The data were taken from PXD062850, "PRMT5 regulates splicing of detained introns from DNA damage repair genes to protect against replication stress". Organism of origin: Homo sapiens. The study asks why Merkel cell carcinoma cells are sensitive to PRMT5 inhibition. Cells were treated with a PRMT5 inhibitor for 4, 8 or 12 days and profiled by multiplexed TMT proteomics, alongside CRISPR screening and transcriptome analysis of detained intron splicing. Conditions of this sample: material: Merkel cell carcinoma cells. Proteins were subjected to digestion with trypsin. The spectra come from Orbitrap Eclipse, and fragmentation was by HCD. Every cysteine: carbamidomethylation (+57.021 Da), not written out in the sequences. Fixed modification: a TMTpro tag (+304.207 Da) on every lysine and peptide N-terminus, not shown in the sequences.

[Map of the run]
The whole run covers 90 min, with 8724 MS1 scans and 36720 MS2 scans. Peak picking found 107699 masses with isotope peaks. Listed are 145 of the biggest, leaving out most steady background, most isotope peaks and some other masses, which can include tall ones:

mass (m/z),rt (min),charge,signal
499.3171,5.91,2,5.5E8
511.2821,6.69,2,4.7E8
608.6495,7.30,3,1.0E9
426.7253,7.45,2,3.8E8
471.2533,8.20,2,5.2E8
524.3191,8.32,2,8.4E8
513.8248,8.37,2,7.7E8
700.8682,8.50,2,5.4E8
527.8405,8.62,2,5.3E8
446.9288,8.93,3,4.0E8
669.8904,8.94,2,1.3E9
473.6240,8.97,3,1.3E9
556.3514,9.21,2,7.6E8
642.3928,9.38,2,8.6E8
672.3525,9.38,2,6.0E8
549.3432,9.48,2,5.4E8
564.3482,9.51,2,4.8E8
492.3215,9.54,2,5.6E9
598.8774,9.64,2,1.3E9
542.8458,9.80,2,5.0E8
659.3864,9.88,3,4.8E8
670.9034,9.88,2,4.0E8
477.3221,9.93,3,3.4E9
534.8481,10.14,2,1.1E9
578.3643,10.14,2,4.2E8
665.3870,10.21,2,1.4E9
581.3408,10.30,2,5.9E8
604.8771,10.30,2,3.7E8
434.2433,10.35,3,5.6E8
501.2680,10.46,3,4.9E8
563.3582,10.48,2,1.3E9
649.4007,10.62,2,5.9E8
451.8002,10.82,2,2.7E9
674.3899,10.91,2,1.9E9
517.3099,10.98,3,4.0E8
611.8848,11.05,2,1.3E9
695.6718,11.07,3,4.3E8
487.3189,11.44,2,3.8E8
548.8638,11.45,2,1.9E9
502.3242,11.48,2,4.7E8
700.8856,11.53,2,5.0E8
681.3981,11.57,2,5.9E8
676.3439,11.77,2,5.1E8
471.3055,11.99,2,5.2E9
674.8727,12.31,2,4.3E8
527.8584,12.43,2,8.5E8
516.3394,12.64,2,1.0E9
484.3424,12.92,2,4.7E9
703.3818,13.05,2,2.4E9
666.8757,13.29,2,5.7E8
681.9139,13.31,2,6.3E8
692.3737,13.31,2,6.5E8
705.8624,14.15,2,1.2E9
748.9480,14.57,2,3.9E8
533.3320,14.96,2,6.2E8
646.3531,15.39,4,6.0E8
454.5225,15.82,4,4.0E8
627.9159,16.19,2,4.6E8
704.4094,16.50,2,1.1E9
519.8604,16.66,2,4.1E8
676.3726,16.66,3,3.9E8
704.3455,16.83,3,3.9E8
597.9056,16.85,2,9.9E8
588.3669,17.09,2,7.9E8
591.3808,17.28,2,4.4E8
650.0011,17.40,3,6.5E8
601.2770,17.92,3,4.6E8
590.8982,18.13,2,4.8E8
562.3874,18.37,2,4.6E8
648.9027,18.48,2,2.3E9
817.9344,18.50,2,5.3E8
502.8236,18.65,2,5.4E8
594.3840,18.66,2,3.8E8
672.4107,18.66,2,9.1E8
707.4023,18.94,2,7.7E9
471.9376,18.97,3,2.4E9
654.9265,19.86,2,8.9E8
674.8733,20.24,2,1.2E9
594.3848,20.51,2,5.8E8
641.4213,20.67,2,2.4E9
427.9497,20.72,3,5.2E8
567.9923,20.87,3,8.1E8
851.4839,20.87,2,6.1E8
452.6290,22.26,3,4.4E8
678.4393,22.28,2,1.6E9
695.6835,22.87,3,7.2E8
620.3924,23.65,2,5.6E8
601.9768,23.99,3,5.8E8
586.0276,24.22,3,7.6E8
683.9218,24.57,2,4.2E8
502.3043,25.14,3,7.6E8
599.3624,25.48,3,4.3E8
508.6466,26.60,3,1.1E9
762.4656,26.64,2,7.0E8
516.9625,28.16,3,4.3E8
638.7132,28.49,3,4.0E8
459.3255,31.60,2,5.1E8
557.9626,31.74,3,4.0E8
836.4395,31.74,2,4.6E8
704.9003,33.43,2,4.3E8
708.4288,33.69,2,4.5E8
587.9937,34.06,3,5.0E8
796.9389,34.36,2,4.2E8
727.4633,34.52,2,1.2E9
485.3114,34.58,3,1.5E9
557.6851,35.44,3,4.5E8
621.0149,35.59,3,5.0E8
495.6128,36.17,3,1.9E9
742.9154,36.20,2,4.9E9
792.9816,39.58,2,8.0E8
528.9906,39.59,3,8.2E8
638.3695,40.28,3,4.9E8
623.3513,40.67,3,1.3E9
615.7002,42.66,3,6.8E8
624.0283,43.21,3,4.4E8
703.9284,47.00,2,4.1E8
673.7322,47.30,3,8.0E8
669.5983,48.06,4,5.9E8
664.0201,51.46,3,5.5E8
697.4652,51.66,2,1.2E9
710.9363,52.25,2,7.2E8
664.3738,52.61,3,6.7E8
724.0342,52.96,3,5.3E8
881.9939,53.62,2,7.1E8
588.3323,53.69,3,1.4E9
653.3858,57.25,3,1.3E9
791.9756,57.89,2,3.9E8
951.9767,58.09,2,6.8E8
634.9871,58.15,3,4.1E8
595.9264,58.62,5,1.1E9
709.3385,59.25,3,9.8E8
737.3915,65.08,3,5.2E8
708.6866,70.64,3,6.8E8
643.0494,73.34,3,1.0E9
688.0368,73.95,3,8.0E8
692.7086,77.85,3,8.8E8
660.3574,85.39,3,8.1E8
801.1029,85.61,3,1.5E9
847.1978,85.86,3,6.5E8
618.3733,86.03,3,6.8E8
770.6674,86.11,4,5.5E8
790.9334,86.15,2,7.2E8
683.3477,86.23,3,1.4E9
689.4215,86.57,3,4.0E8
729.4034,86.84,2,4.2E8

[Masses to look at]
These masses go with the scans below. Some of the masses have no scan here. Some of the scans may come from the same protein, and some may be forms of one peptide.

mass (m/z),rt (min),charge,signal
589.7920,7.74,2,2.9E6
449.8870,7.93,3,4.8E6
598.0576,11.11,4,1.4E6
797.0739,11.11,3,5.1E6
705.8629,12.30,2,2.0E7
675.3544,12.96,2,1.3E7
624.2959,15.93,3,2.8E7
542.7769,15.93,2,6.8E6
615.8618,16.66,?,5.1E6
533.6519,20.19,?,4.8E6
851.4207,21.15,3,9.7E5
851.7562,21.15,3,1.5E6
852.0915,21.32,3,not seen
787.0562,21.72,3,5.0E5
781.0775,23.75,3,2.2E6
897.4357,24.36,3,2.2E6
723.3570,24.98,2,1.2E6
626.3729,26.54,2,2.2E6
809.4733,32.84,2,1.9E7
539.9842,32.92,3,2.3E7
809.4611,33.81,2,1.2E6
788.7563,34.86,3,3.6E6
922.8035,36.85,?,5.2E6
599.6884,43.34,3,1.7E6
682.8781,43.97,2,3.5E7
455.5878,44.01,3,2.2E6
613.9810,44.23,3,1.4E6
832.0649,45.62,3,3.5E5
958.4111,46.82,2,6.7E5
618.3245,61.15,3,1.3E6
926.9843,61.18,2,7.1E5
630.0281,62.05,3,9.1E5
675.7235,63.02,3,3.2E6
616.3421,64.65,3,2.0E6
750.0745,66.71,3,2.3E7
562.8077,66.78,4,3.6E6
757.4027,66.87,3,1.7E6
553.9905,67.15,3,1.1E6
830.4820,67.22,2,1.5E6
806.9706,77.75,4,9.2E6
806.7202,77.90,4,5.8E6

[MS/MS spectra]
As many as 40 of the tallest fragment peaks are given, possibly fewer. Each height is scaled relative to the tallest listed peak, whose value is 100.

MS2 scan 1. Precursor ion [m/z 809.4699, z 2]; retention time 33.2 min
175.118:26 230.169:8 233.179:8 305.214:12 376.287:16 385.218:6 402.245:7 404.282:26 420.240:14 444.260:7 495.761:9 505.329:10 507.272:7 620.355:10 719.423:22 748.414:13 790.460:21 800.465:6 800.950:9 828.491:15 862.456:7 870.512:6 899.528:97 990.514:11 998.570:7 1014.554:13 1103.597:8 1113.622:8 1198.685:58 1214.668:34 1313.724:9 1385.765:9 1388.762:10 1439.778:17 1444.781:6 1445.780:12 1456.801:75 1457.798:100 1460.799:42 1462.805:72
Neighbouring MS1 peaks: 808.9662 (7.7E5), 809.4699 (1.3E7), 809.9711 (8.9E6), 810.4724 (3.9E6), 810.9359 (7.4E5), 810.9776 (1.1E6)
Rank 1: DSLQNQLINIR [0.90]
From: Pleckstrin homology domain-containing family A member 6 (PLEKHA6, Q9Y2H5)
Fragment annotation:
m/z 175.118: y1
m/z 305.214: intact tag
m/z 385.218: y3-NH3
m/z 402.245: y3
m/z 420.240: b1
m/z 507.272: b2
m/z 620.355: b3
m/z 748.414: b4
m/z 800.465: parent-H2O++
m/z 800.950: parent-NH3++
m/z 862.456: b5
m/z 870.512: y7
m/z 990.514: b6
m/z 998.570: y8
m/z 1103.597: b7
m/z 1198.685: y10

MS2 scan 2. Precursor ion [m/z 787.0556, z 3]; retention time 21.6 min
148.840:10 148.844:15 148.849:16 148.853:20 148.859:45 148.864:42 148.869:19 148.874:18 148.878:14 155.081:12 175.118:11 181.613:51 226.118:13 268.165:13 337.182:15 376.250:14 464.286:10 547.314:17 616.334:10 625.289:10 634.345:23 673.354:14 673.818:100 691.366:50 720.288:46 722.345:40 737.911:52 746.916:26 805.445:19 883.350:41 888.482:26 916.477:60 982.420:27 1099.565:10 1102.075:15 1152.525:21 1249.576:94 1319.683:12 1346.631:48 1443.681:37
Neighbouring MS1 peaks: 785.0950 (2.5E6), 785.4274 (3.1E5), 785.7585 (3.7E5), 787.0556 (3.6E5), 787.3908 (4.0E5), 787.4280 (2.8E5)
Rank 1: AGGGSGPQPPPGLVYPCGACR [0.99]
From: Pygopus homolog 2 (PYGO2, Q9BRQ0)
Fragment annotation:
m/z 155.081: internal GP
m/z 175.118: y1
m/z 226.118: internal PQ
m/z 268.165: internal PGL
m/z 376.250: b1
m/z 464.286: internal PPGLV
m/z 547.314: b4
m/z 616.334: b5-H2O
m/z 625.289: y11++
m/z 634.345: b5
m/z 673.354: b6-H2O
m/z 673.818: y12++
m/z 691.366: b6
m/z 720.288: y6
m/z 722.345: y13++
m/z 883.350: y7
m/z 888.482: a8
m/z 916.477: b8
m/z 982.420: y8
m/z 1152.525: y10
m/z 1249.576: y11
m/z 1346.631: y12
m/z 1443.681: y13

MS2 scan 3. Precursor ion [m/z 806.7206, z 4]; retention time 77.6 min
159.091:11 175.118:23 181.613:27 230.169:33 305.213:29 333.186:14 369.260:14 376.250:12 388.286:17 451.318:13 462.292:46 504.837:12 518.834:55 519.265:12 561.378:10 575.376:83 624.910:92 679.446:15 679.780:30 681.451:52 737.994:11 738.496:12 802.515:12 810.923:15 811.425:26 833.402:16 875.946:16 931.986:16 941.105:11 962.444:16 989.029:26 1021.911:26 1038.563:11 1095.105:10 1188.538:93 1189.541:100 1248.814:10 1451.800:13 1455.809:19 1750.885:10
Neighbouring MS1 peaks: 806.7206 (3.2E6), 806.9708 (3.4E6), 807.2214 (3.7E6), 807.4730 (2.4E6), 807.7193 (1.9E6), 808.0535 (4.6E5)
Rank 1: KGEILVIIEKPEEQWWSAR [0.99]
From: Crk-like protein (CRKL, P46109)
Fragment annotation:
m/z 159.091: imm W
m/z 175.118: y1
m/z 305.213: intact tag
m/z 333.186: y3
m/z 369.260: b1++
m/z 462.292: b3++
m/z 518.834: b4++
m/z 519.265: y4
m/z 575.376: b5++
m/z 624.910: b6++
m/z 679.446: b10+++
m/z 679.780: b10+++ 13C
m/z 681.451: b7++
m/z 737.994: b8++
m/z 738.496: b8++ 13C
m/z 802.515: b9++
m/z 810.923: y10++
m/z 811.425: y10++ 13C
m/z 833.402: y6
m/z 931.986: y12++
m/z 962.444: y7
m/z 1188.538: y9
m/z 1189.541: y9 13C
m/z 1248.814: b6

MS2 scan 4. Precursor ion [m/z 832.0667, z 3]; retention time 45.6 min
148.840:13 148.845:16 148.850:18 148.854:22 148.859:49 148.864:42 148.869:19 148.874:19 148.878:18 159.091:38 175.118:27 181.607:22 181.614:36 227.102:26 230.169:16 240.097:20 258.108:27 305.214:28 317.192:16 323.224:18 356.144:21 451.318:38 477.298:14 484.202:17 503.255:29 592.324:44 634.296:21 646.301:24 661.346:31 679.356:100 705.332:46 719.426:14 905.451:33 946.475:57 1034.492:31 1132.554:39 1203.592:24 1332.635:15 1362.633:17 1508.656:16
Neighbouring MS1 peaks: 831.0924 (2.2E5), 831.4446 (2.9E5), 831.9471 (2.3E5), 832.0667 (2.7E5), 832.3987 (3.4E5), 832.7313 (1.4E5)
Rank 1: SAESPEEQEAWIQAMGEAAR [0.99]
From: Pleckstrin homology domain-containing family A member 6 (PLEKHA6, Q9Y2H5)
Fragment annotation:
m/z 159.091: imm W
m/z 175.118: y1
m/z 227.102: internal PE
m/z 240.097: internal EQ-H2O
m/z 258.108: internal EQ
m/z 305.214: intact tag
m/z 317.192: y3
m/z 356.144: internal PEE
m/z 484.202: internal PEEQ
m/z 503.255: y5
m/z 592.324: b3
m/z 634.296: y6
m/z 661.346: b4-H2O
m/z 679.356: b4
m/z 705.332: y7
m/z 905.451: b6
m/z 946.475: y9
m/z 1034.492: b7
m/z 1132.554: y10
m/z 1203.592: y11
m/z 1332.635: y12
m/z 1362.633: b10

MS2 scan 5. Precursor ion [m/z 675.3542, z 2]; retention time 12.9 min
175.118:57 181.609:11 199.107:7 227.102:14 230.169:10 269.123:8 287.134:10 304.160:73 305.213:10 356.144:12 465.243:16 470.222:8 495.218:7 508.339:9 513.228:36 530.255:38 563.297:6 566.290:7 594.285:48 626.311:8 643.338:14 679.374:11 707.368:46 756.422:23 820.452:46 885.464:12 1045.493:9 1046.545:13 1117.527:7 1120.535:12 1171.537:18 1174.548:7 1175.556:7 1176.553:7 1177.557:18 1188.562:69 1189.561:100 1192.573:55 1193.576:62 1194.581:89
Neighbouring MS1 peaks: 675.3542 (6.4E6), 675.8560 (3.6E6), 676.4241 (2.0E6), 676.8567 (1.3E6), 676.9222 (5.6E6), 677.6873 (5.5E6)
Rank 1: CEILPEER [0.99]
From: Tubulin-specific chaperone E (TBCE, Q15813)
Fragment annotation:
m/z 175.118: y1
m/z 199.107: internal PE-CO
m/z 227.102: internal PE
m/z 287.134: y2-NH3
m/z 304.160: y2
m/z 305.213: intact tag
m/z 356.144: internal PEE
m/z 465.243: b1
m/z 513.228: y4-NH3
m/z 530.255: y4
m/z 566.290: a2
m/z 594.285: b2
m/z 626.311: y5-NH3
m/z 643.338: y5
m/z 679.374: a3
m/z 707.368: b3
m/z 756.422: y6
m/z 820.452: b4
m/z 885.464: y7
m/z 1046.545: b6

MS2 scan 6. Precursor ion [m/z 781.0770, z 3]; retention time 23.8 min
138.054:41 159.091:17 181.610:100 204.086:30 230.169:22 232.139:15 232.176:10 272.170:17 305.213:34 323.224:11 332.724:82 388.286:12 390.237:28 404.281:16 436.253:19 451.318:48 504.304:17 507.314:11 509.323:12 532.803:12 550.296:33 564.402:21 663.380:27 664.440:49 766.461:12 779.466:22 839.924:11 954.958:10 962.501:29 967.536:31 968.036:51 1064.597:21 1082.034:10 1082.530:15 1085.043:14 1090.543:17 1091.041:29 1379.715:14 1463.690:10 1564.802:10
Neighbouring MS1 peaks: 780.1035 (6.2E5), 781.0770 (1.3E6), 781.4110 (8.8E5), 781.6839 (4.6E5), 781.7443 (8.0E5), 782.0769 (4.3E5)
Rank 1: MNINGQWEGEVN[Deamidated]GRK [0.99]
From: Crk-like protein (CRKL, P46109)
Fragment annotation:
m/z 159.091: imm W
m/z 305.213: intact tag
m/z 332.724: y3++
m/z 390.237: y4++
m/z 436.253: b1
m/z 451.318: y1
m/z 532.803: y7++
m/z 550.296: b2
m/z 663.380: b3
m/z 664.440: y3
m/z 779.466: y4
m/z 839.924: y12++
m/z 962.501: b6
m/z 1064.597: y7
m/z 1379.715: y9
m/z 1463.690: b10
m/z 1564.802: y11

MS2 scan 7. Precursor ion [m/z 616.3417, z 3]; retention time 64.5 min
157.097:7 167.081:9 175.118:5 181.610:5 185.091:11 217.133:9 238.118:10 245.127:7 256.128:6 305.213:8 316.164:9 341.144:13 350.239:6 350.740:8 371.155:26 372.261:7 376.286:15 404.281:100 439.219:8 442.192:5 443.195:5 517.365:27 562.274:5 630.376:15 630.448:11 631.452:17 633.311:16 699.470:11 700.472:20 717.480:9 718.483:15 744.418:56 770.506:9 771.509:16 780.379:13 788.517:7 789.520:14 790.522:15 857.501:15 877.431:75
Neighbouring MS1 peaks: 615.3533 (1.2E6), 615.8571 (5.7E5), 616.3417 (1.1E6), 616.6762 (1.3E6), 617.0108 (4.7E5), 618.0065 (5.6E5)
Rank 1: VPENLLPFAVQCR [0.99]
From: Ubiquitin conjugation factor E4 A (UBE4A, Q14139)
Fragment annotation:
m/z 175.118: y1
m/z 217.133: internal PF-CO
m/z 245.127: internal PF
m/z 305.213: intact tag
m/z 316.164: internal PFA
m/z 341.144: internal PEN
m/z 376.286: a1
m/z 404.281: b1
m/z 439.219: y7++
m/z 562.274: y4
m/z 630.376: b3
m/z 633.311: y5
m/z 744.418: b4
m/z 780.379: y6
m/z 857.501: b5
m/z 877.431: y7

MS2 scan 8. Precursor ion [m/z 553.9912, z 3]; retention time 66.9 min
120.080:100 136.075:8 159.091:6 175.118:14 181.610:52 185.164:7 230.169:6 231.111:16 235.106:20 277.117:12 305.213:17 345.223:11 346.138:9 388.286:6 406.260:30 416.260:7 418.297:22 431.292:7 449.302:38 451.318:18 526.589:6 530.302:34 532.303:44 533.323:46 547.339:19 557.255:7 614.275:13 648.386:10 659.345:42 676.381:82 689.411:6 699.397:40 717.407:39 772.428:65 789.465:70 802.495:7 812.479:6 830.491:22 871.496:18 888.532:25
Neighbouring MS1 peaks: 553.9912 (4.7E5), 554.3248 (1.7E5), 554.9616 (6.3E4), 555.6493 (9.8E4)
Rank 1: LEELVLENAGLR [0.99]
From: F-actin-uncapping protein LRRC16A (CARMIL1, Q5VZK9)
Fragment annotation:
m/z 175.118: y1
m/z 305.213: intact tag
m/z 345.223: y3
m/z 416.260: y4
m/z 418.297: b1
m/z 530.302: y5
m/z 547.339: b2
m/z 648.386: a3
m/z 659.345: y6
m/z 676.381: b3
m/z 772.428: y7
m/z 789.465: b4
m/z 871.496: y8
m/z 888.532: b5

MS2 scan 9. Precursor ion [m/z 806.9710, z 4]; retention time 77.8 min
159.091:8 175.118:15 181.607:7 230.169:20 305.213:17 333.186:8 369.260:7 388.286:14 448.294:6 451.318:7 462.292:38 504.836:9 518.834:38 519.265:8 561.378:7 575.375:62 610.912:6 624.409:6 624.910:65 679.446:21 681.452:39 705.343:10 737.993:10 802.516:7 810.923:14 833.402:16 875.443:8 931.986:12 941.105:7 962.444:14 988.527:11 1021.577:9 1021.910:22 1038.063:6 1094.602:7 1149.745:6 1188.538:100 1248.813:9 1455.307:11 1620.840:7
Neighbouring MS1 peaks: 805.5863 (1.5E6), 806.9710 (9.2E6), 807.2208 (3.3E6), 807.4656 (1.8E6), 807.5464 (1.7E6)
Rank 1: KGEILVIIEKPEEQWWSAR with an M+1 precursor [0.99]
From: Crk-like protein (CRKL, P46109)
Fragment annotation:
m/z 159.091: imm W
m/z 175.118: y1
m/z 305.213: intact tag
m/z 333.186: y3
m/z 369.260: b1++
m/z 462.292: b3++
m/z 518.834: b4++
m/z 519.265: y4
m/z 575.375: b5++
m/z 624.910: b6++
m/z 679.446: b10+++
m/z 681.452: b7++
m/z 705.343: y5
m/z 737.993: b8++
m/z 802.516: b9++
m/z 810.923: y10++
m/z 833.402: y6
m/z 875.443: y11++
m/z 931.986: y12++
m/z 962.444: y7
m/z 988.527: y13++
m/z 1038.063: y14++
m/z 1094.602: y15++
m/z 1149.745: b5
m/z 1188.538: y9
m/z 1248.813: b6
m/z 1620.840: y10

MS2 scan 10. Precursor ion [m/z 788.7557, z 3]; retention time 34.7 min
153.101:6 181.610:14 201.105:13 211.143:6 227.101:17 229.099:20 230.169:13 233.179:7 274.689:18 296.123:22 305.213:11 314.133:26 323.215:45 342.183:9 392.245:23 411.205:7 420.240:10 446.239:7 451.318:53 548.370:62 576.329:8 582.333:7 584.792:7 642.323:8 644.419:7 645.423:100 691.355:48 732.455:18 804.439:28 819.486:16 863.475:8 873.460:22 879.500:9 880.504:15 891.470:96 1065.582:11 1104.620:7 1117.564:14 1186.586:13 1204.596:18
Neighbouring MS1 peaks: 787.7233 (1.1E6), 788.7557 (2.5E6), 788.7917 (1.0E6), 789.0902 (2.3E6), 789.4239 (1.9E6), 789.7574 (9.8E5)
Rank 1: SPSDLSPESPMLSSPPK [0.99]
From: Stathmin-3 (STMN3, Q9NZ72)
Fragment annotation:
m/z 201.105: internal PM-CO
m/z 227.101: internal PE
m/z 229.099: internal PM
m/z 274.689: y2++
m/z 296.123: internal SPE-H2O
m/z 305.213: intact tag
m/z 314.133: internal SPE
m/z 323.215: y3++
m/z 342.183: internal PML
m/z 392.245: b1
m/z 451.318: y1
m/z 548.370: y2
m/z 576.329: b3
m/z 645.423: y3
m/z 691.355: b4
m/z 732.455: y4
m/z 804.439: b5
m/z 819.486: y5
m/z 863.475: a6
m/z 873.460: b6-H2O
m/z 891.470: b6
m/z 1117.564: b8
m/z 1186.586: b9-H2O
m/z 1204.596: b9

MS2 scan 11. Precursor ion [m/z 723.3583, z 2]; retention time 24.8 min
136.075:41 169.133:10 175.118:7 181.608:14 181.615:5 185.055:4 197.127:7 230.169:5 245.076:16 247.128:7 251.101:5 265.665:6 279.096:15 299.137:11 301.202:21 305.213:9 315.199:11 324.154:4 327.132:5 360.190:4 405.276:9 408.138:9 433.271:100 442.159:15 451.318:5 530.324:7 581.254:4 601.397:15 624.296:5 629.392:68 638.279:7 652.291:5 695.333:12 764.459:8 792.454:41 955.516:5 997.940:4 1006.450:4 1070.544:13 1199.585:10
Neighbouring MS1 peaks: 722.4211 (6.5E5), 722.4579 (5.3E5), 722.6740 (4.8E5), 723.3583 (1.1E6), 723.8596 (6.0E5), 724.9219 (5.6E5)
Rank 1: QPVYYDELD [0.99]
From: Pleckstrin homology domain-containing family A member 6 (PLEKHA6, Q9Y2H5)
Fragment annotation:
m/z 136.075: imm Y
m/z 169.133: internal PV-CO
m/z 197.127: internal PV
m/z 245.076: internal DE
m/z 247.128: y2
m/z 251.101: internal YD-CO
m/z 279.096: internal YD
m/z 299.137: internal YY-CO
m/z 305.213: intact tag
m/z 327.132: internal YY
m/z 360.190: internal PVY
m/z 405.276: a1
m/z 408.138: internal YDE
m/z 433.271: b1
m/z 442.159: internal YYD
m/z 530.324: b2
m/z 601.397: a3
m/z 629.392: b3
m/z 638.279: internal PVYYD
m/z 764.459: a4
m/z 792.454: b4
m/z 955.516: b5
m/z 1070.544: b6
m/z 1199.585: b7

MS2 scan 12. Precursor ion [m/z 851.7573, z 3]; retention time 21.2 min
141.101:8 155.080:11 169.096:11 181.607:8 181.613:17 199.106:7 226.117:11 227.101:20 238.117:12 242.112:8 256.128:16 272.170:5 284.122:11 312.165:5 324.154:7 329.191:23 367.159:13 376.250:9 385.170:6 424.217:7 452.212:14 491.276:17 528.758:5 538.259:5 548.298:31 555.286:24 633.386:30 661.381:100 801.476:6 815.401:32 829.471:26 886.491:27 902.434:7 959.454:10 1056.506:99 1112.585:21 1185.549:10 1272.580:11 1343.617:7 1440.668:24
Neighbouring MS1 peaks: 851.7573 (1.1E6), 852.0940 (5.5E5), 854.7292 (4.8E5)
Rank 1: AN[Deamidated]GLPAGPEPASEPGSPYPEGPR with an M+1 precursor [0.90]
From: Pleckstrin homology domain-containing family A member 6 (PLEKHA6, Q9Y2H5)
Fragment annotation:
m/z 141.101: internal PA-CO
m/z 155.080: internal GP
m/z 169.096: internal PA
m/z 199.106: internal PE-CO
m/z 226.117: internal PAG
m/z 227.101: internal PE
m/z 238.117: internal PAS-H2O
m/z 242.112: internal PGS
m/z 256.128: internal PAS
m/z 272.170: y2
m/z 284.122: internal GPE
m/z 312.165: y3-NH3
m/z 324.154: internal PEP
m/z 329.191: y3
m/z 376.250: b1
m/z 385.170: internal EPAS
m/z 452.212: internal PAGPE
m/z 491.276: b2
m/z 528.758: y10++
m/z 538.259: y5-NH3
m/z 548.298: b3
m/z 555.286: y5
m/z 633.386: a4
m/z 661.381: b4
m/z 801.476: a6
m/z 815.401: y7
m/z 829.471: b6
m/z 886.491: b7
m/z 902.434: y8
m/z 959.454: y9
m/z 1056.506: y10
m/z 1112.585: b9
m/z 1185.549: y11
m/z 1272.580: y12
m/z 1343.617: y13
m/z 1440.668: y14

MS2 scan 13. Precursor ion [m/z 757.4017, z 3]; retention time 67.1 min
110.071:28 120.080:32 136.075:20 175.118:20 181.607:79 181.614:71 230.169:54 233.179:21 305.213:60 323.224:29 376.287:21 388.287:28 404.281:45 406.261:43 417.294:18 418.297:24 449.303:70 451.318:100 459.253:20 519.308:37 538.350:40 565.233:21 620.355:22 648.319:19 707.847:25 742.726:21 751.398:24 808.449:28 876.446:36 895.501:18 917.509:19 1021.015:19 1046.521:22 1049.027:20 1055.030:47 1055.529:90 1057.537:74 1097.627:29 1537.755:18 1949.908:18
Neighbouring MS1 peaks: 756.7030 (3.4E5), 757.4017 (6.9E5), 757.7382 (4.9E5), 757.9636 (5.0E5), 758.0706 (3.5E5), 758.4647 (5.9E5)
Rank 1: VDTILEFSQNMNTK and a sodium ion in place of a proton (+21.982 Da), position not fixed by the fragments [0.30]
From: Exportin-1 (XPO1, O14980), if the peptide is right
Fragment annotation:
m/z 120.080: imm F
m/z 305.213: intact tag
m/z 376.287: a1
m/z 404.281: b1
m/z 451.318: y1
m/z 519.308: b2
m/z 620.355: b3
m/z 751.398: parent-H2O+++
m/z 876.446: y12++
m/z 1537.755: y10

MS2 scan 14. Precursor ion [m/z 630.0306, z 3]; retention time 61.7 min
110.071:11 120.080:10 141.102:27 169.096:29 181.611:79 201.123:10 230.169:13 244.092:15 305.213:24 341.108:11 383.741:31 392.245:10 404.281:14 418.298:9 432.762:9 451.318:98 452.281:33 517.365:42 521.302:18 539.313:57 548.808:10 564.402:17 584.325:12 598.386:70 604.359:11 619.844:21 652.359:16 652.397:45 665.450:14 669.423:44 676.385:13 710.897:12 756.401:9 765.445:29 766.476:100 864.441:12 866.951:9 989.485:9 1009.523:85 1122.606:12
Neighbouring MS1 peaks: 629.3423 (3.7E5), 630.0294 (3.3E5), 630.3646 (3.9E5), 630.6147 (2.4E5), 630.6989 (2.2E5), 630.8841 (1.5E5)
Rank 1: FSLNQDIPAFK [0.99]
From: Exportin-1 (XPO1, O14980)
Fragment annotation:
m/z 120.080: imm F
m/z 141.102: internal PA-CO
m/z 169.096: internal PA
m/z 201.123: internal SL
m/z 244.092: internal QD
m/z 305.213: intact tag
m/z 383.741: y4++
m/z 451.318: y1
m/z 452.281: b1
m/z 521.302: b2-H2O
m/z 539.313: b2
m/z 598.386: y2
m/z 652.397: b3
m/z 669.423: y3
m/z 766.476: y4
m/z 1009.523: b6
m/z 1122.606: b7

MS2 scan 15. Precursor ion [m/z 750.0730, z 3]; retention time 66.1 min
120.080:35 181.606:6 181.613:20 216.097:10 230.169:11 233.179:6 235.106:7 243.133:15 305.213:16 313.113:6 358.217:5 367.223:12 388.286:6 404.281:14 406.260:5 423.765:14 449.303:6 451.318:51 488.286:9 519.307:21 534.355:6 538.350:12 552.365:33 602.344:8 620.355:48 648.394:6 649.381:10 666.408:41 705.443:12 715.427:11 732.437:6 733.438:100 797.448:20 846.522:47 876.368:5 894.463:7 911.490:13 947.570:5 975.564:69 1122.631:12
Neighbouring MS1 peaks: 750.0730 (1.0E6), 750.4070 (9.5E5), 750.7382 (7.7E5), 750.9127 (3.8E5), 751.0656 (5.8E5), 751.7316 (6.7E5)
Rank 1: VDTILEFSQNMNTK [0.99]
From: Exportin-1 (XPO1, O14980)
Fragment annotation:
m/z 120.080: imm F
m/z 216.097: internal SQ
m/z 235.106: internal FS
m/z 243.133: internal LE
m/z 305.213: intact tag
m/z 404.281: b1
m/z 451.318: y1
m/z 519.307: b2
m/z 534.355: y2-H2O
m/z 552.365: y2
m/z 602.344: b3-H2O
m/z 620.355: b3
m/z 648.394: y3-H2O
m/z 649.381: y3-NH3
m/z 666.408: y3
m/z 705.443: a4
m/z 715.427: b4-H2O
m/z 733.438: b4
m/z 797.448: y4
m/z 846.522: b5
m/z 894.463: y5-NH3
m/z 911.490: y5
m/z 947.570: a6
m/z 975.564: b6
m/z 1122.631: b7

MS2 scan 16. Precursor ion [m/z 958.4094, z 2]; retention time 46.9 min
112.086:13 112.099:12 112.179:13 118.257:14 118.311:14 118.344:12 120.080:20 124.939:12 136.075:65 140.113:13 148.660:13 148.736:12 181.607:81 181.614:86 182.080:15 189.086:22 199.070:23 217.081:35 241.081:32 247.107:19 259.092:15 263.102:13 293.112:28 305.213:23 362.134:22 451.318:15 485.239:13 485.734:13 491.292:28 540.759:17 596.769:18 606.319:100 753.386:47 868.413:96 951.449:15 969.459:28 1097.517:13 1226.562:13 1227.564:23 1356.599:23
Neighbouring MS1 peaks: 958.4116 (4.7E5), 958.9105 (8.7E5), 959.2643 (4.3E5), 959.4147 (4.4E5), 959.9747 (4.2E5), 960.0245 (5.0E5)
Rank 1: WDFDTQEEYSEY [0.99]
From: Protein Red (IK, Q13123)
Fragment annotation:
m/z 120.080: imm F
m/z 136.075: imm Y
m/z 182.080: y1
m/z 189.086: internal DT-CO
m/z 199.070: internal DT-H2O
m/z 217.081: internal DT
m/z 241.081: internal EE-H2O
m/z 259.092: internal EE
m/z 263.102: internal DF
m/z 293.112: y2-H2O
m/z 305.213: intact tag
m/z 491.292: b1
m/z 606.319: b2
m/z 753.386: b3
m/z 868.413: b4
m/z 951.449: b5-H2O
m/z 969.459: b5
m/z 1097.517: b6
m/z 1226.562: b7

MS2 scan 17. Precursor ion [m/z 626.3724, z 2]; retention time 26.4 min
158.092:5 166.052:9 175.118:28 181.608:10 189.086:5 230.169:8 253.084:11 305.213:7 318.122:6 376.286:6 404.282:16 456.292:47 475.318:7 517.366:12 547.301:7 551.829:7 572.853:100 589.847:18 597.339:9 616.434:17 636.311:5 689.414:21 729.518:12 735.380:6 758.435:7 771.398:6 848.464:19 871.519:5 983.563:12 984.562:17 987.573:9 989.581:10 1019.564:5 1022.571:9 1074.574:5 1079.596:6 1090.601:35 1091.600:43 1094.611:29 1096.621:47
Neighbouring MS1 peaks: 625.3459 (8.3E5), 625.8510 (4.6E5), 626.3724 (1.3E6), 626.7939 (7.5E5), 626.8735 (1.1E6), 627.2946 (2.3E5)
Rank 1: VLVLTSCR [0.99]
From: F-actin-uncapping protein LRRC16A (CARMIL1, Q5VZK9)
Fragment annotation:
m/z 158.092: y1-NH3
m/z 175.118: y1
m/z 305.213: intact tag
m/z 318.122: y2-NH3
m/z 376.286: a1
m/z 404.282: b1
m/z 517.366: b2
m/z 616.434: b3
m/z 636.311: y5
m/z 729.518: b4
m/z 735.380: y6
m/z 848.464: y7

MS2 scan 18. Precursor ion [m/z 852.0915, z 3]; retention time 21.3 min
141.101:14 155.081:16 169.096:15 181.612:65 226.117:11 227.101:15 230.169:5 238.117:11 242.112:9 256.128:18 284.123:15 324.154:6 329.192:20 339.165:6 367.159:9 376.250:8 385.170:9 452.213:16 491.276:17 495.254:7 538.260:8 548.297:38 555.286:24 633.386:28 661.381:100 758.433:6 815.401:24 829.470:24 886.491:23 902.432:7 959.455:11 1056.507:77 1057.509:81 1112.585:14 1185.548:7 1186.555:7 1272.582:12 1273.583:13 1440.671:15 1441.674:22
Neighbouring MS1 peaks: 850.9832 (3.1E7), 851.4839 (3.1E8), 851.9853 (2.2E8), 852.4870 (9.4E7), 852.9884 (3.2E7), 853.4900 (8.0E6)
Rank 1: AN[Deamidated]GLPAGPEPASEPGSPYPEGPR with an M+2 precursor [0.90]
From: Pleckstrin homology domain-containing family A member 6 (PLEKHA6, Q9Y2H5)
Fragment annotation:
m/z 141.101: internal PA-CO
m/z 155.081: internal GP
m/z 169.096: internal PA
m/z 226.117: internal PAG
m/z 227.101: internal PE
m/z 238.117: internal PAS-H2O
m/z 242.112: internal PGS
m/z 256.128: internal PAS
m/z 284.123: internal GPE
m/z 324.154: internal PEP
m/z 329.192: y3
m/z 339.165: internal PGSP
m/z 376.250: b1
m/z 385.170: internal EPAS
m/z 452.213: internal PAGPE
m/z 491.276: b2
m/z 538.260: y5-NH3
m/z 548.297: b3
m/z 555.286: y5
m/z 633.386: a4
m/z 661.381: b4
m/z 758.433: b5
m/z 815.401: y7
m/z 829.470: b6
m/z 886.491: b7
m/z 902.432: y8
m/z 959.455: y9
m/z 1056.507: y10
m/z 1057.509: y10 13C
m/z 1112.585: b9
m/z 1185.548: y11
m/z 1186.555: y11 13C
m/z 1272.582: y12
m/z 1273.583: y12 13C
m/z 1440.671: y14
m/z 1441.674: y14 13C

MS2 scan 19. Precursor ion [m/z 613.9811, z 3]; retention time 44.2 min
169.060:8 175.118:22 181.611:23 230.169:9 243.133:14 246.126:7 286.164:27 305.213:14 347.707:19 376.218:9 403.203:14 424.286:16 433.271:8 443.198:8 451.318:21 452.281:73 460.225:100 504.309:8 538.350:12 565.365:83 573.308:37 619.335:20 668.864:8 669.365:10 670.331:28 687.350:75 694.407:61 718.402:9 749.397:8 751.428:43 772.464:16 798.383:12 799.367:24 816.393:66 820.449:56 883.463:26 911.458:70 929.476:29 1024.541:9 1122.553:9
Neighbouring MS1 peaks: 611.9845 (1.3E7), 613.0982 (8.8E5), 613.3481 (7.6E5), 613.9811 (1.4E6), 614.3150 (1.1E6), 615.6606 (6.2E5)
Rank 1: FIEGCLENLGNNR [0.99]
From: Ubiquitin carboxyl-terminal hydrolase 34 (USP34, Q70CQ2)
Fragment annotation:
m/z 175.118: y1
m/z 243.133: internal IE
m/z 305.213: intact tag
m/z 403.203: y3
m/z 424.286: a1
m/z 443.198: y4-NH3
m/z 452.281: b1
m/z 460.225: y4
m/z 565.365: b2
m/z 573.308: y5
m/z 670.331: y6-NH3
m/z 687.350: y6
m/z 694.407: b3
m/z 751.428: b4
m/z 798.383: y7-H2O
m/z 799.367: y7-NH3
m/z 816.393: y7
m/z 883.463: a5
m/z 911.458: b5
m/z 929.476: y8
m/z 1024.541: b6

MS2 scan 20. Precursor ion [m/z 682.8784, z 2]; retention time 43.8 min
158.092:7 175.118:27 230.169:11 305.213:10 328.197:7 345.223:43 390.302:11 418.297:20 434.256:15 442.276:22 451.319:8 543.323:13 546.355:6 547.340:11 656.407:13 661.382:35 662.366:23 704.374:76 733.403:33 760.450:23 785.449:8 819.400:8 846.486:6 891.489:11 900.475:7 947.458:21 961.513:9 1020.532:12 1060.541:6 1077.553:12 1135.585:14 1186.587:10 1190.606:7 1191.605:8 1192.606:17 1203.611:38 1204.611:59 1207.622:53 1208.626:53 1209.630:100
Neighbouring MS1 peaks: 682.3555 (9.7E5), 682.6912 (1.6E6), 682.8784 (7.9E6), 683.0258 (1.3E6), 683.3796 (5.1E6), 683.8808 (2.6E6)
Rank 1: IQDVMEGLR [0.99]
From: Pleckstrin homology domain-containing family A member 6 (PLEKHA6, Q9Y2H5)
Fragment annotation:
m/z 158.092: y1-NH3
m/z 175.118: y1
m/z 305.213: intact tag
m/z 328.197: y3-NH3
m/z 345.223: y3
m/z 390.302: a1
m/z 418.297: b1
m/z 546.355: b2
m/z 661.382: b3
m/z 704.374: y6
m/z 760.450: b4
m/z 819.400: y7
m/z 891.489: b5
m/z 947.458: y8
m/z 1020.532: b6
m/z 1077.553: b7

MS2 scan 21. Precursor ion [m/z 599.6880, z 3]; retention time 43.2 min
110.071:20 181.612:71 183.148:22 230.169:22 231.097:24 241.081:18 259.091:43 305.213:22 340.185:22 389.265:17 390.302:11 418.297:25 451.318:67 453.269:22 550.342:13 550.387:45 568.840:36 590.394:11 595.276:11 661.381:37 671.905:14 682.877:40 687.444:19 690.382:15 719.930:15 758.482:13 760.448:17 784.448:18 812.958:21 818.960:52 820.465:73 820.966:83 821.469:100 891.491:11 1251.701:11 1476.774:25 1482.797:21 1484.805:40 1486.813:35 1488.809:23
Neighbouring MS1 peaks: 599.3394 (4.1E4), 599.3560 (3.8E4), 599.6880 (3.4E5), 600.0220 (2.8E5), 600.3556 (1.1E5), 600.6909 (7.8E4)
Against scan 20, the neutral mass is about 432.30 Da heavier. Recurring here: that scan's b1, b3, b4 and b5. Shifted by that mass: scan 20's y7 to 1251.701 (y8 here).
Rank 1: IQDVMEGLRK [0.99]
From: Pleckstrin homology domain-containing family A member 6 (PLEKHA6, Q9Y2H5)
Fragment annotation:
m/z 305.213: intact tag
m/z 389.265: y4++
m/z 390.302: a1
m/z 418.297: b1
m/z 451.318: y1
m/z 568.840: y7++
m/z 590.394: y2-NH3
m/z 661.381: b3
m/z 690.382: y9++
m/z 760.448: b4
m/z 891.491: b5
m/z 1251.701: y8

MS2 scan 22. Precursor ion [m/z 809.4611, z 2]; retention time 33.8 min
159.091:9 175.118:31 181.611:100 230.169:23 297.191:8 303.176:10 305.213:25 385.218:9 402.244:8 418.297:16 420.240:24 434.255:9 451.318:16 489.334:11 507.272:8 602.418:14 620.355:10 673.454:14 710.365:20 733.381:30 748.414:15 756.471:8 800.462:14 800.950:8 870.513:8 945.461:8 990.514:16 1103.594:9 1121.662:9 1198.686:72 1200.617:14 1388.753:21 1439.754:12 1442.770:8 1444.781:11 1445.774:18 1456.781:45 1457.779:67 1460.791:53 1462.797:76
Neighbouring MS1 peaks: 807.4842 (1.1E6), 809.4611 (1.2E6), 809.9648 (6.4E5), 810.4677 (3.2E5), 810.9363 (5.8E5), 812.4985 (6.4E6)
The same precursor as scan 1. Recurring here: that scan's b3, b4, b6, b7, y1, y3, y7 and y10.
Rank 1: DSLQNQLINIR [0.99]
From: Pleckstrin homology domain-containing family A member 6 (PLEKHA6, Q9Y2H5)
Fragment annotation:
m/z 175.118: y1
m/z 305.213: intact tag
m/z 385.218: y3-NH3
m/z 402.244: y3
m/z 420.240: b1
m/z 507.272: b2
m/z 620.355: b3
m/z 748.414: b4
m/z 756.471: y6
m/z 800.462: parent-H2O++
m/z 800.950: parent-NH3++
m/z 870.513: y7
m/z 990.514: b6
m/z 1103.594: b7
m/z 1198.686: y10

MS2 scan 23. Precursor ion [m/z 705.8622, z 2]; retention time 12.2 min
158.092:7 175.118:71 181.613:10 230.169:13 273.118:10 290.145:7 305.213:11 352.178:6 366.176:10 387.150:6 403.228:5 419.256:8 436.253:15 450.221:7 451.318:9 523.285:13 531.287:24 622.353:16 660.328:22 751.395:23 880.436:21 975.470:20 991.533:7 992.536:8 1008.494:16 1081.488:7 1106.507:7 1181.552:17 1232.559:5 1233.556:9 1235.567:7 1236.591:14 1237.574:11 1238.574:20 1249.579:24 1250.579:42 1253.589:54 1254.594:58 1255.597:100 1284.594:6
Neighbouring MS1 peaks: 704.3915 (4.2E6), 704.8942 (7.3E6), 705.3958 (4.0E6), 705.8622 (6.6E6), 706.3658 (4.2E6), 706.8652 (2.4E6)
Rank 1: MSVEEQIDR [0.99]
From: Pleckstrin homology domain-containing family A member 6 (PLEKHA6, Q9Y2H5)
Fragment annotation:
m/z 158.092: y1-NH3
m/z 175.118: y1
m/z 273.118: y2-NH3
m/z 290.145: y2
m/z 305.213: intact tag
m/z 387.150: internal EEQ
m/z 403.228: y3
m/z 436.253: b1
m/z 523.285: b2
m/z 531.287: y4
m/z 622.353: b3
m/z 660.328: y5
m/z 751.395: b4
m/z 880.436: b5
m/z 975.470: y8
m/z 1008.494: b6

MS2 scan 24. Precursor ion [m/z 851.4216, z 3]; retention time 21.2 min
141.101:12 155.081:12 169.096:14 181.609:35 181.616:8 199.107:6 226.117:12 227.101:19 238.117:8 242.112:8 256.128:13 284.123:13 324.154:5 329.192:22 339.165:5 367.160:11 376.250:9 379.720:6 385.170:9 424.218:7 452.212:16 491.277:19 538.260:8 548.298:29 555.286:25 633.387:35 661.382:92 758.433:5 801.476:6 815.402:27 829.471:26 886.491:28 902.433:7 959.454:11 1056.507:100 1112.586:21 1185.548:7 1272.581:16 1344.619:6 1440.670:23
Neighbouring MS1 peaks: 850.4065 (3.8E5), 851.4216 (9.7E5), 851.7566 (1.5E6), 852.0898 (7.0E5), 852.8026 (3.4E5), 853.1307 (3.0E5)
Rank 1: AN[Deamidated]GLPAGPEPASEPGSPYPEGPR [0.99]
From: Pleckstrin homology domain-containing family A member 6 (PLEKHA6, Q9Y2H5)
Fragment annotation:
m/z 141.101: internal PA-CO
m/z 155.081: internal GP
m/z 169.096: internal PA
m/z 199.107: internal PE-CO
m/z 226.117: internal PAG
m/z 227.101: internal PE
m/z 238.117: internal PAS-H2O
m/z 242.112: internal PGS
m/z 256.128: internal PAS
m/z 284.123: internal GPE
m/z 324.154: internal PEP
m/z 329.192: y3
m/z 339.165: internal PGSP
m/z 376.250: b1
m/z 385.170: internal EPAS
m/z 452.212: internal PAGPE
m/z 491.277: b2
m/z 538.260: y5-NH3
m/z 548.298: b3
m/z 555.286: y5
m/z 633.387: a4
m/z 661.382: b4
m/z 758.433: b5
m/z 801.476: a6
m/z 815.402: y7
m/z 829.471: b6
m/z 886.491: b7
m/z 902.433: y8
m/z 959.454: y9
m/z 1056.507: y10
m/z 1112.586: b9
m/z 1185.548: y11
m/z 1272.581: y12
m/z 1440.670: y14

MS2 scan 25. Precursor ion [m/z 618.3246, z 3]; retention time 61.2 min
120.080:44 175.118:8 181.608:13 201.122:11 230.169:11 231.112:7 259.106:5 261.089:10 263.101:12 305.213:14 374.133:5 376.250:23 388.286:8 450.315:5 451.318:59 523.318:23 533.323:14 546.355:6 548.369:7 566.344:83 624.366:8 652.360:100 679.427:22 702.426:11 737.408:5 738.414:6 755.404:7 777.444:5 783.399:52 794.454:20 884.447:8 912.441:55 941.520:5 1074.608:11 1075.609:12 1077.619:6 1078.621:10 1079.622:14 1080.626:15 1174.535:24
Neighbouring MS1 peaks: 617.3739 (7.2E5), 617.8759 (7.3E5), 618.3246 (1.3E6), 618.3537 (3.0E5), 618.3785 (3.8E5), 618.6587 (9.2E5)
Rank 1: AFEMEFDLDK [0.99]
From: F-actin-uncapping protein LRRC16A (CARMIL1, Q5VZK9)
Fragment annotation:
m/z 120.080: imm F
m/z 261.089: internal EM
m/z 263.101: internal FD
m/z 305.213: intact tag
m/z 376.250: b1
m/z 451.318: y1
m/z 523.318: b2
m/z 566.344: y2
m/z 624.366: a3
m/z 652.360: b3
m/z 679.427: y3
m/z 755.404: a4
m/z 783.399: b4
m/z 794.454: y4
m/z 884.447: a5
m/z 912.441: b5
m/z 941.520: y5
m/z 1174.535: b7

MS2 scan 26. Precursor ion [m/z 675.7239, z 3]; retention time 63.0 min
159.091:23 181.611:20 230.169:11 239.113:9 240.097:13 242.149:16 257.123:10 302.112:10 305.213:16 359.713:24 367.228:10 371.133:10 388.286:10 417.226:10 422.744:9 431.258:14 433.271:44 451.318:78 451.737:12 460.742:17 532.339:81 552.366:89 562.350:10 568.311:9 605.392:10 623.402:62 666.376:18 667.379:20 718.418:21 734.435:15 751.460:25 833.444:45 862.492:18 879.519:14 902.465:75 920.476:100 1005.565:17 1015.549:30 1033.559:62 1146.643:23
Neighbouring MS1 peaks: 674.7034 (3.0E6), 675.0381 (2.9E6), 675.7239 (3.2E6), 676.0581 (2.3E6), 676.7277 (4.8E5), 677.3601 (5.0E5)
Rank 1: QVWDSIIQQATK [0.99]
From: Exportin-1 (XPO1, O14980)
Fragment annotation:
m/z 159.091: imm W
m/z 242.149: internal IQ
m/z 257.123: internal QQ
m/z 302.112: internal WD
m/z 305.213: intact tag
m/z 367.228: y4-H2O++
m/z 431.258: y5-H2O++
m/z 433.271: b1
m/z 451.318: y1
m/z 532.339: b2
m/z 552.366: y2
m/z 605.392: y3-H2O
m/z 623.402: y3
m/z 718.418: b3
m/z 734.435: y4-NH3
m/z 751.460: y4
m/z 833.444: b4
m/z 862.492: y5-NH3
m/z 879.519: y5
m/z 902.465: b5-H2O
m/z 920.476: b5
m/z 1005.565: a6
m/z 1015.549: b6-H2O
m/z 1033.559: b6
m/z 1146.643: b7

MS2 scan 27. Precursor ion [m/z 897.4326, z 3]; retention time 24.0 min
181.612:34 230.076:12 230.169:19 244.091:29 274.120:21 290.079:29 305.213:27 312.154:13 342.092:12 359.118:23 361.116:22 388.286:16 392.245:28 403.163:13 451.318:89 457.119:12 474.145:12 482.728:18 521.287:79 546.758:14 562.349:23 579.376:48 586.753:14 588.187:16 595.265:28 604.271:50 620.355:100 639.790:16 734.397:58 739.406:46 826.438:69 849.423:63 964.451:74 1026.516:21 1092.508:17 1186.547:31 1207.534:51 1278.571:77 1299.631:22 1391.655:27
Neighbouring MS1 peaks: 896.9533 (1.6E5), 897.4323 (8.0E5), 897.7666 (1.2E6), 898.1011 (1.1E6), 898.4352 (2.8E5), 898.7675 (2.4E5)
Rank 1: SEVNDDQDAILCEASCQK [0.99]
From: Pygopus homolog 2 (PYGO2, Q9BRQ0)
Fragment annotation:
m/z 230.076: internal ND
m/z 244.091: internal DQ
m/z 274.120: internal LC
m/z 290.079: internal CE
m/z 305.213: intact tag
m/z 359.118: internal DDQ
m/z 361.116: internal CEA
m/z 392.245: b1
m/z 403.163: internal LCE
m/z 451.318: y1
m/z 474.145: internal DDQD
m/z 521.287: b2
m/z 562.349: y2-NH3
m/z 579.376: y2
m/z 620.355: b3
m/z 734.397: b4
m/z 739.406: y3
m/z 826.438: y4
m/z 849.423: b5
m/z 964.451: b6
m/z 1026.516: y6
m/z 1092.508: b7
m/z 1186.547: y7
m/z 1207.534: b8
m/z 1278.571: b9
m/z 1299.631: y8
m/z 1391.655: b10

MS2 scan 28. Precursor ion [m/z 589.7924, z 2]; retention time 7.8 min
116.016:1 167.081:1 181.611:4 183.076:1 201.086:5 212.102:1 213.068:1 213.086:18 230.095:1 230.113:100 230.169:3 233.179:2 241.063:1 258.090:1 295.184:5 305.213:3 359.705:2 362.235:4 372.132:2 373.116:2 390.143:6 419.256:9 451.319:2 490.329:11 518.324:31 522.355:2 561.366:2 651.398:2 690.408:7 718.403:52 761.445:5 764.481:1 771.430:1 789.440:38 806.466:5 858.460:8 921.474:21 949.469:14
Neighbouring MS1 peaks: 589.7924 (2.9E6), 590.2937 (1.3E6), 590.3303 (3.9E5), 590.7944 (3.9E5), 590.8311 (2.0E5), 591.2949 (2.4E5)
Rank 1: GGVAEACPN [0.99]
From: Tubulin-specific chaperone E (TBCE, Q15813)
Fragment annotation:
m/z 183.076: internal AE-H2O
m/z 201.086: internal AE
m/z 212.102: y2-H2O
m/z 213.086: y2-NH3
m/z 230.095: internal CP-CO
m/z 230.113: y2
m/z 258.090: internal CP
m/z 305.213: intact tag
m/z 362.235: b1
m/z 372.132: y3-H2O
m/z 373.116: y3-NH3
m/z 390.143: y3
m/z 419.256: b2
m/z 490.329: a3
m/z 518.324: b3
m/z 690.408: a5
m/z 718.403: b5
m/z 761.445: a6
m/z 771.430: b6-H2O
m/z 789.440: b6
m/z 921.474: a7
m/z 949.469: b7

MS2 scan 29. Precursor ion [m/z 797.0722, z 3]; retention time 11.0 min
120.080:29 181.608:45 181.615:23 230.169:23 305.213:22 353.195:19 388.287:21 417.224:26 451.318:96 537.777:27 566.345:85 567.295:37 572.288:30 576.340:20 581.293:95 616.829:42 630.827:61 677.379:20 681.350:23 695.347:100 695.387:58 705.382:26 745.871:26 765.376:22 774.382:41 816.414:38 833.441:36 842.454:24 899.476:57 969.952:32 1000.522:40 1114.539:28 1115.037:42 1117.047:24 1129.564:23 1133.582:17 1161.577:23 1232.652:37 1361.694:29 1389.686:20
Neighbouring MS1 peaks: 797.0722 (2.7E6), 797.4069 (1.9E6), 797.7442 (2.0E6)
Rank 1: RDEQPSGSVETGFEDK [0.99]
From: Poly(A) RNA polymerase, mitochondrial (MTPAP, Q9NVV4)
Fragment annotation:
m/z 120.080: imm F
m/z 305.213: intact tag
m/z 353.195: b3++
m/z 417.224: b4++
m/z 451.318: y1
m/z 537.777: b7++
m/z 566.345: y2
m/z 572.288: b8-H2O++
m/z 576.340: b2
m/z 581.293: b8++
m/z 630.827: b9++
m/z 677.379: y3-H2O
m/z 695.347: b10++
m/z 695.387: y3
m/z 705.382: b3
m/z 745.871: b11++
m/z 765.376: b12-H2O++
m/z 774.382: b12++
m/z 816.414: b4-NH3
m/z 833.441: b4
m/z 842.454: y4
m/z 899.476: y5
m/z 969.952: b15++
m/z 1000.522: y6
m/z 1129.564: y7
m/z 1133.582: a8
m/z 1161.577: b8
m/z 1361.694: a10
m/z 1389.686: b10

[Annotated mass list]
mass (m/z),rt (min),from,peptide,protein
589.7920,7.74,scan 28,GGVAEACPN,TBCE
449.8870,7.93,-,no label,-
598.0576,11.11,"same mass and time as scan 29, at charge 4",RDEQPSGSVETGFEDK,MTPAP
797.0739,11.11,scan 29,RDEQPSGSVETGFEDK,MTPAP
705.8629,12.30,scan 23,MSVEEQIDR,PLEKHA6
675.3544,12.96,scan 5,CEILPEER,TBCE
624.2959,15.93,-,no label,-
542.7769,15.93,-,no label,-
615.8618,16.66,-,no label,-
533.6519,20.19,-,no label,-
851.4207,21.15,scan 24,AN[Deamidated]GLPAGPEPASEPGSPYPEGPR,PLEKHA6
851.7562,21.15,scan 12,AN[Deamidated]GLPAGPEPASEPGSPYPEGPR with an M+1 precursor,PLEKHA6
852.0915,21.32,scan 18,AN[Deamidated]GLPAGPEPASEPGSPYPEGPR with an M+2 precursor,PLEKHA6
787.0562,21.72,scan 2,AGGGSGPQPPPGLVYPCGACR,PYGO2
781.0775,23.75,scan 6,MNINGQWEGEVN[Deamidated]GRK,CRKL
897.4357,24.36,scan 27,SEVNDDQDAILCEASCQK,PYGO2
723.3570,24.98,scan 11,QPVYYDELD,PLEKHA6
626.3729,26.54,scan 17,VLVLTSCR,CARMIL1
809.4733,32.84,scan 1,DSLQNQLINIR,PLEKHA6
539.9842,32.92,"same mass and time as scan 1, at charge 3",DSLQNQLINIR,PLEKHA6
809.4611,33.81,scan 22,DSLQNQLINIR,PLEKHA6
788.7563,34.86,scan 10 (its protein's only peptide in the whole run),SPSDLSPESPMLSSPPK,STMN3 (rests on one peptide)
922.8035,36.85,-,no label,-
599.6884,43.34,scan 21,IQDVMEGLRK,PLEKHA6
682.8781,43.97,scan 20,IQDVMEGLR,PLEKHA6
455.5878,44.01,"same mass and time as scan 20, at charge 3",IQDVMEGLR,PLEKHA6
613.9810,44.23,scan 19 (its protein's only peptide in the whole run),FIEGCLENLGNNR,USP34 (rests on one peptide)
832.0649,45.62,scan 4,SAESPEEQEAWIQAMGEAAR,PLEKHA6
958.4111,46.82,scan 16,WDFDTQEEYSEY,IK
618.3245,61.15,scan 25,AFEMEFDLDK,CARMIL1
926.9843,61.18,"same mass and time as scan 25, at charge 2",AFEMEFDLDK,CARMIL1
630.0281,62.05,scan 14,FSLNQDIPAFK,XPO1
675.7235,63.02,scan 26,QVWDSIIQQATK,XPO1
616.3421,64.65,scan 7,VPENLLPFAVQCR,UBE4A
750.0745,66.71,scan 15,VDTILEFSQNMNTK,XPO1
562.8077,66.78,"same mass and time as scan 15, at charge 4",VDTILEFSQNMNTK,XPO1
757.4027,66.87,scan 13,"VDTILEFSQNMNTK, carrying a sodium ion in place of a proton (+21.982 Da) at an undetermined site (only a guess)","XPO1, if the peptide is right"
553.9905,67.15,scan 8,LEELVLENAGLR,CARMIL1
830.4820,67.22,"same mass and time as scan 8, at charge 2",LEELVLENAGLR,CARMIL1
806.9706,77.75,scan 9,KGEILVIIEKPEEQWWSAR with an M+1 precursor,CRKL
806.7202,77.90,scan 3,KGEILVIIEKPEEQWWSAR,CRKL

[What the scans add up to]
- Scans 1, 4, 11, 12, 18, 20, 21, 22, 23 and 24: 7 peptides of Pleckstrin homology domain-containing family A member 6 (PLEKHA6, Q9Y2H5). These scans cover residues 139-158, 236-258, 430-438, 590-600, 655-664 and 819-827 of its 1048 residues.
- Scans 2 and 27: 2 peptides of Pygopus homolog 2 (PYGO2, Q9BRQ0). These scans cover residues 314-352 of its 406 residues.
- Scans 3, 6 and 9: 2 peptides of Crk-like protein (CRKL, P46109). These scans cover residues 146-164 and 269-283 of its 303 residues.
- Scans 5 and 28: 2 peptides of Tubulin-specific chaperone E (TBCE, Q15813). These scans cover residues 146-154 and 371-378 of its 527 residues.
- Scans 8, 17 and 25: 3 peptides of F-actin-uncapping protein LRRC16A (CARMIL1, Q5VZK9). These scans cover residues 45-52, 248-259 and 935-944 of its 1371 residues.
- Scans 14, 15 and 26: 3 peptides of Exportin-1 (XPO1, O14980). These scans cover residues 63-76, 663-674 and 1002-1012 of its 1071 residues. Scan 13 may belong here too.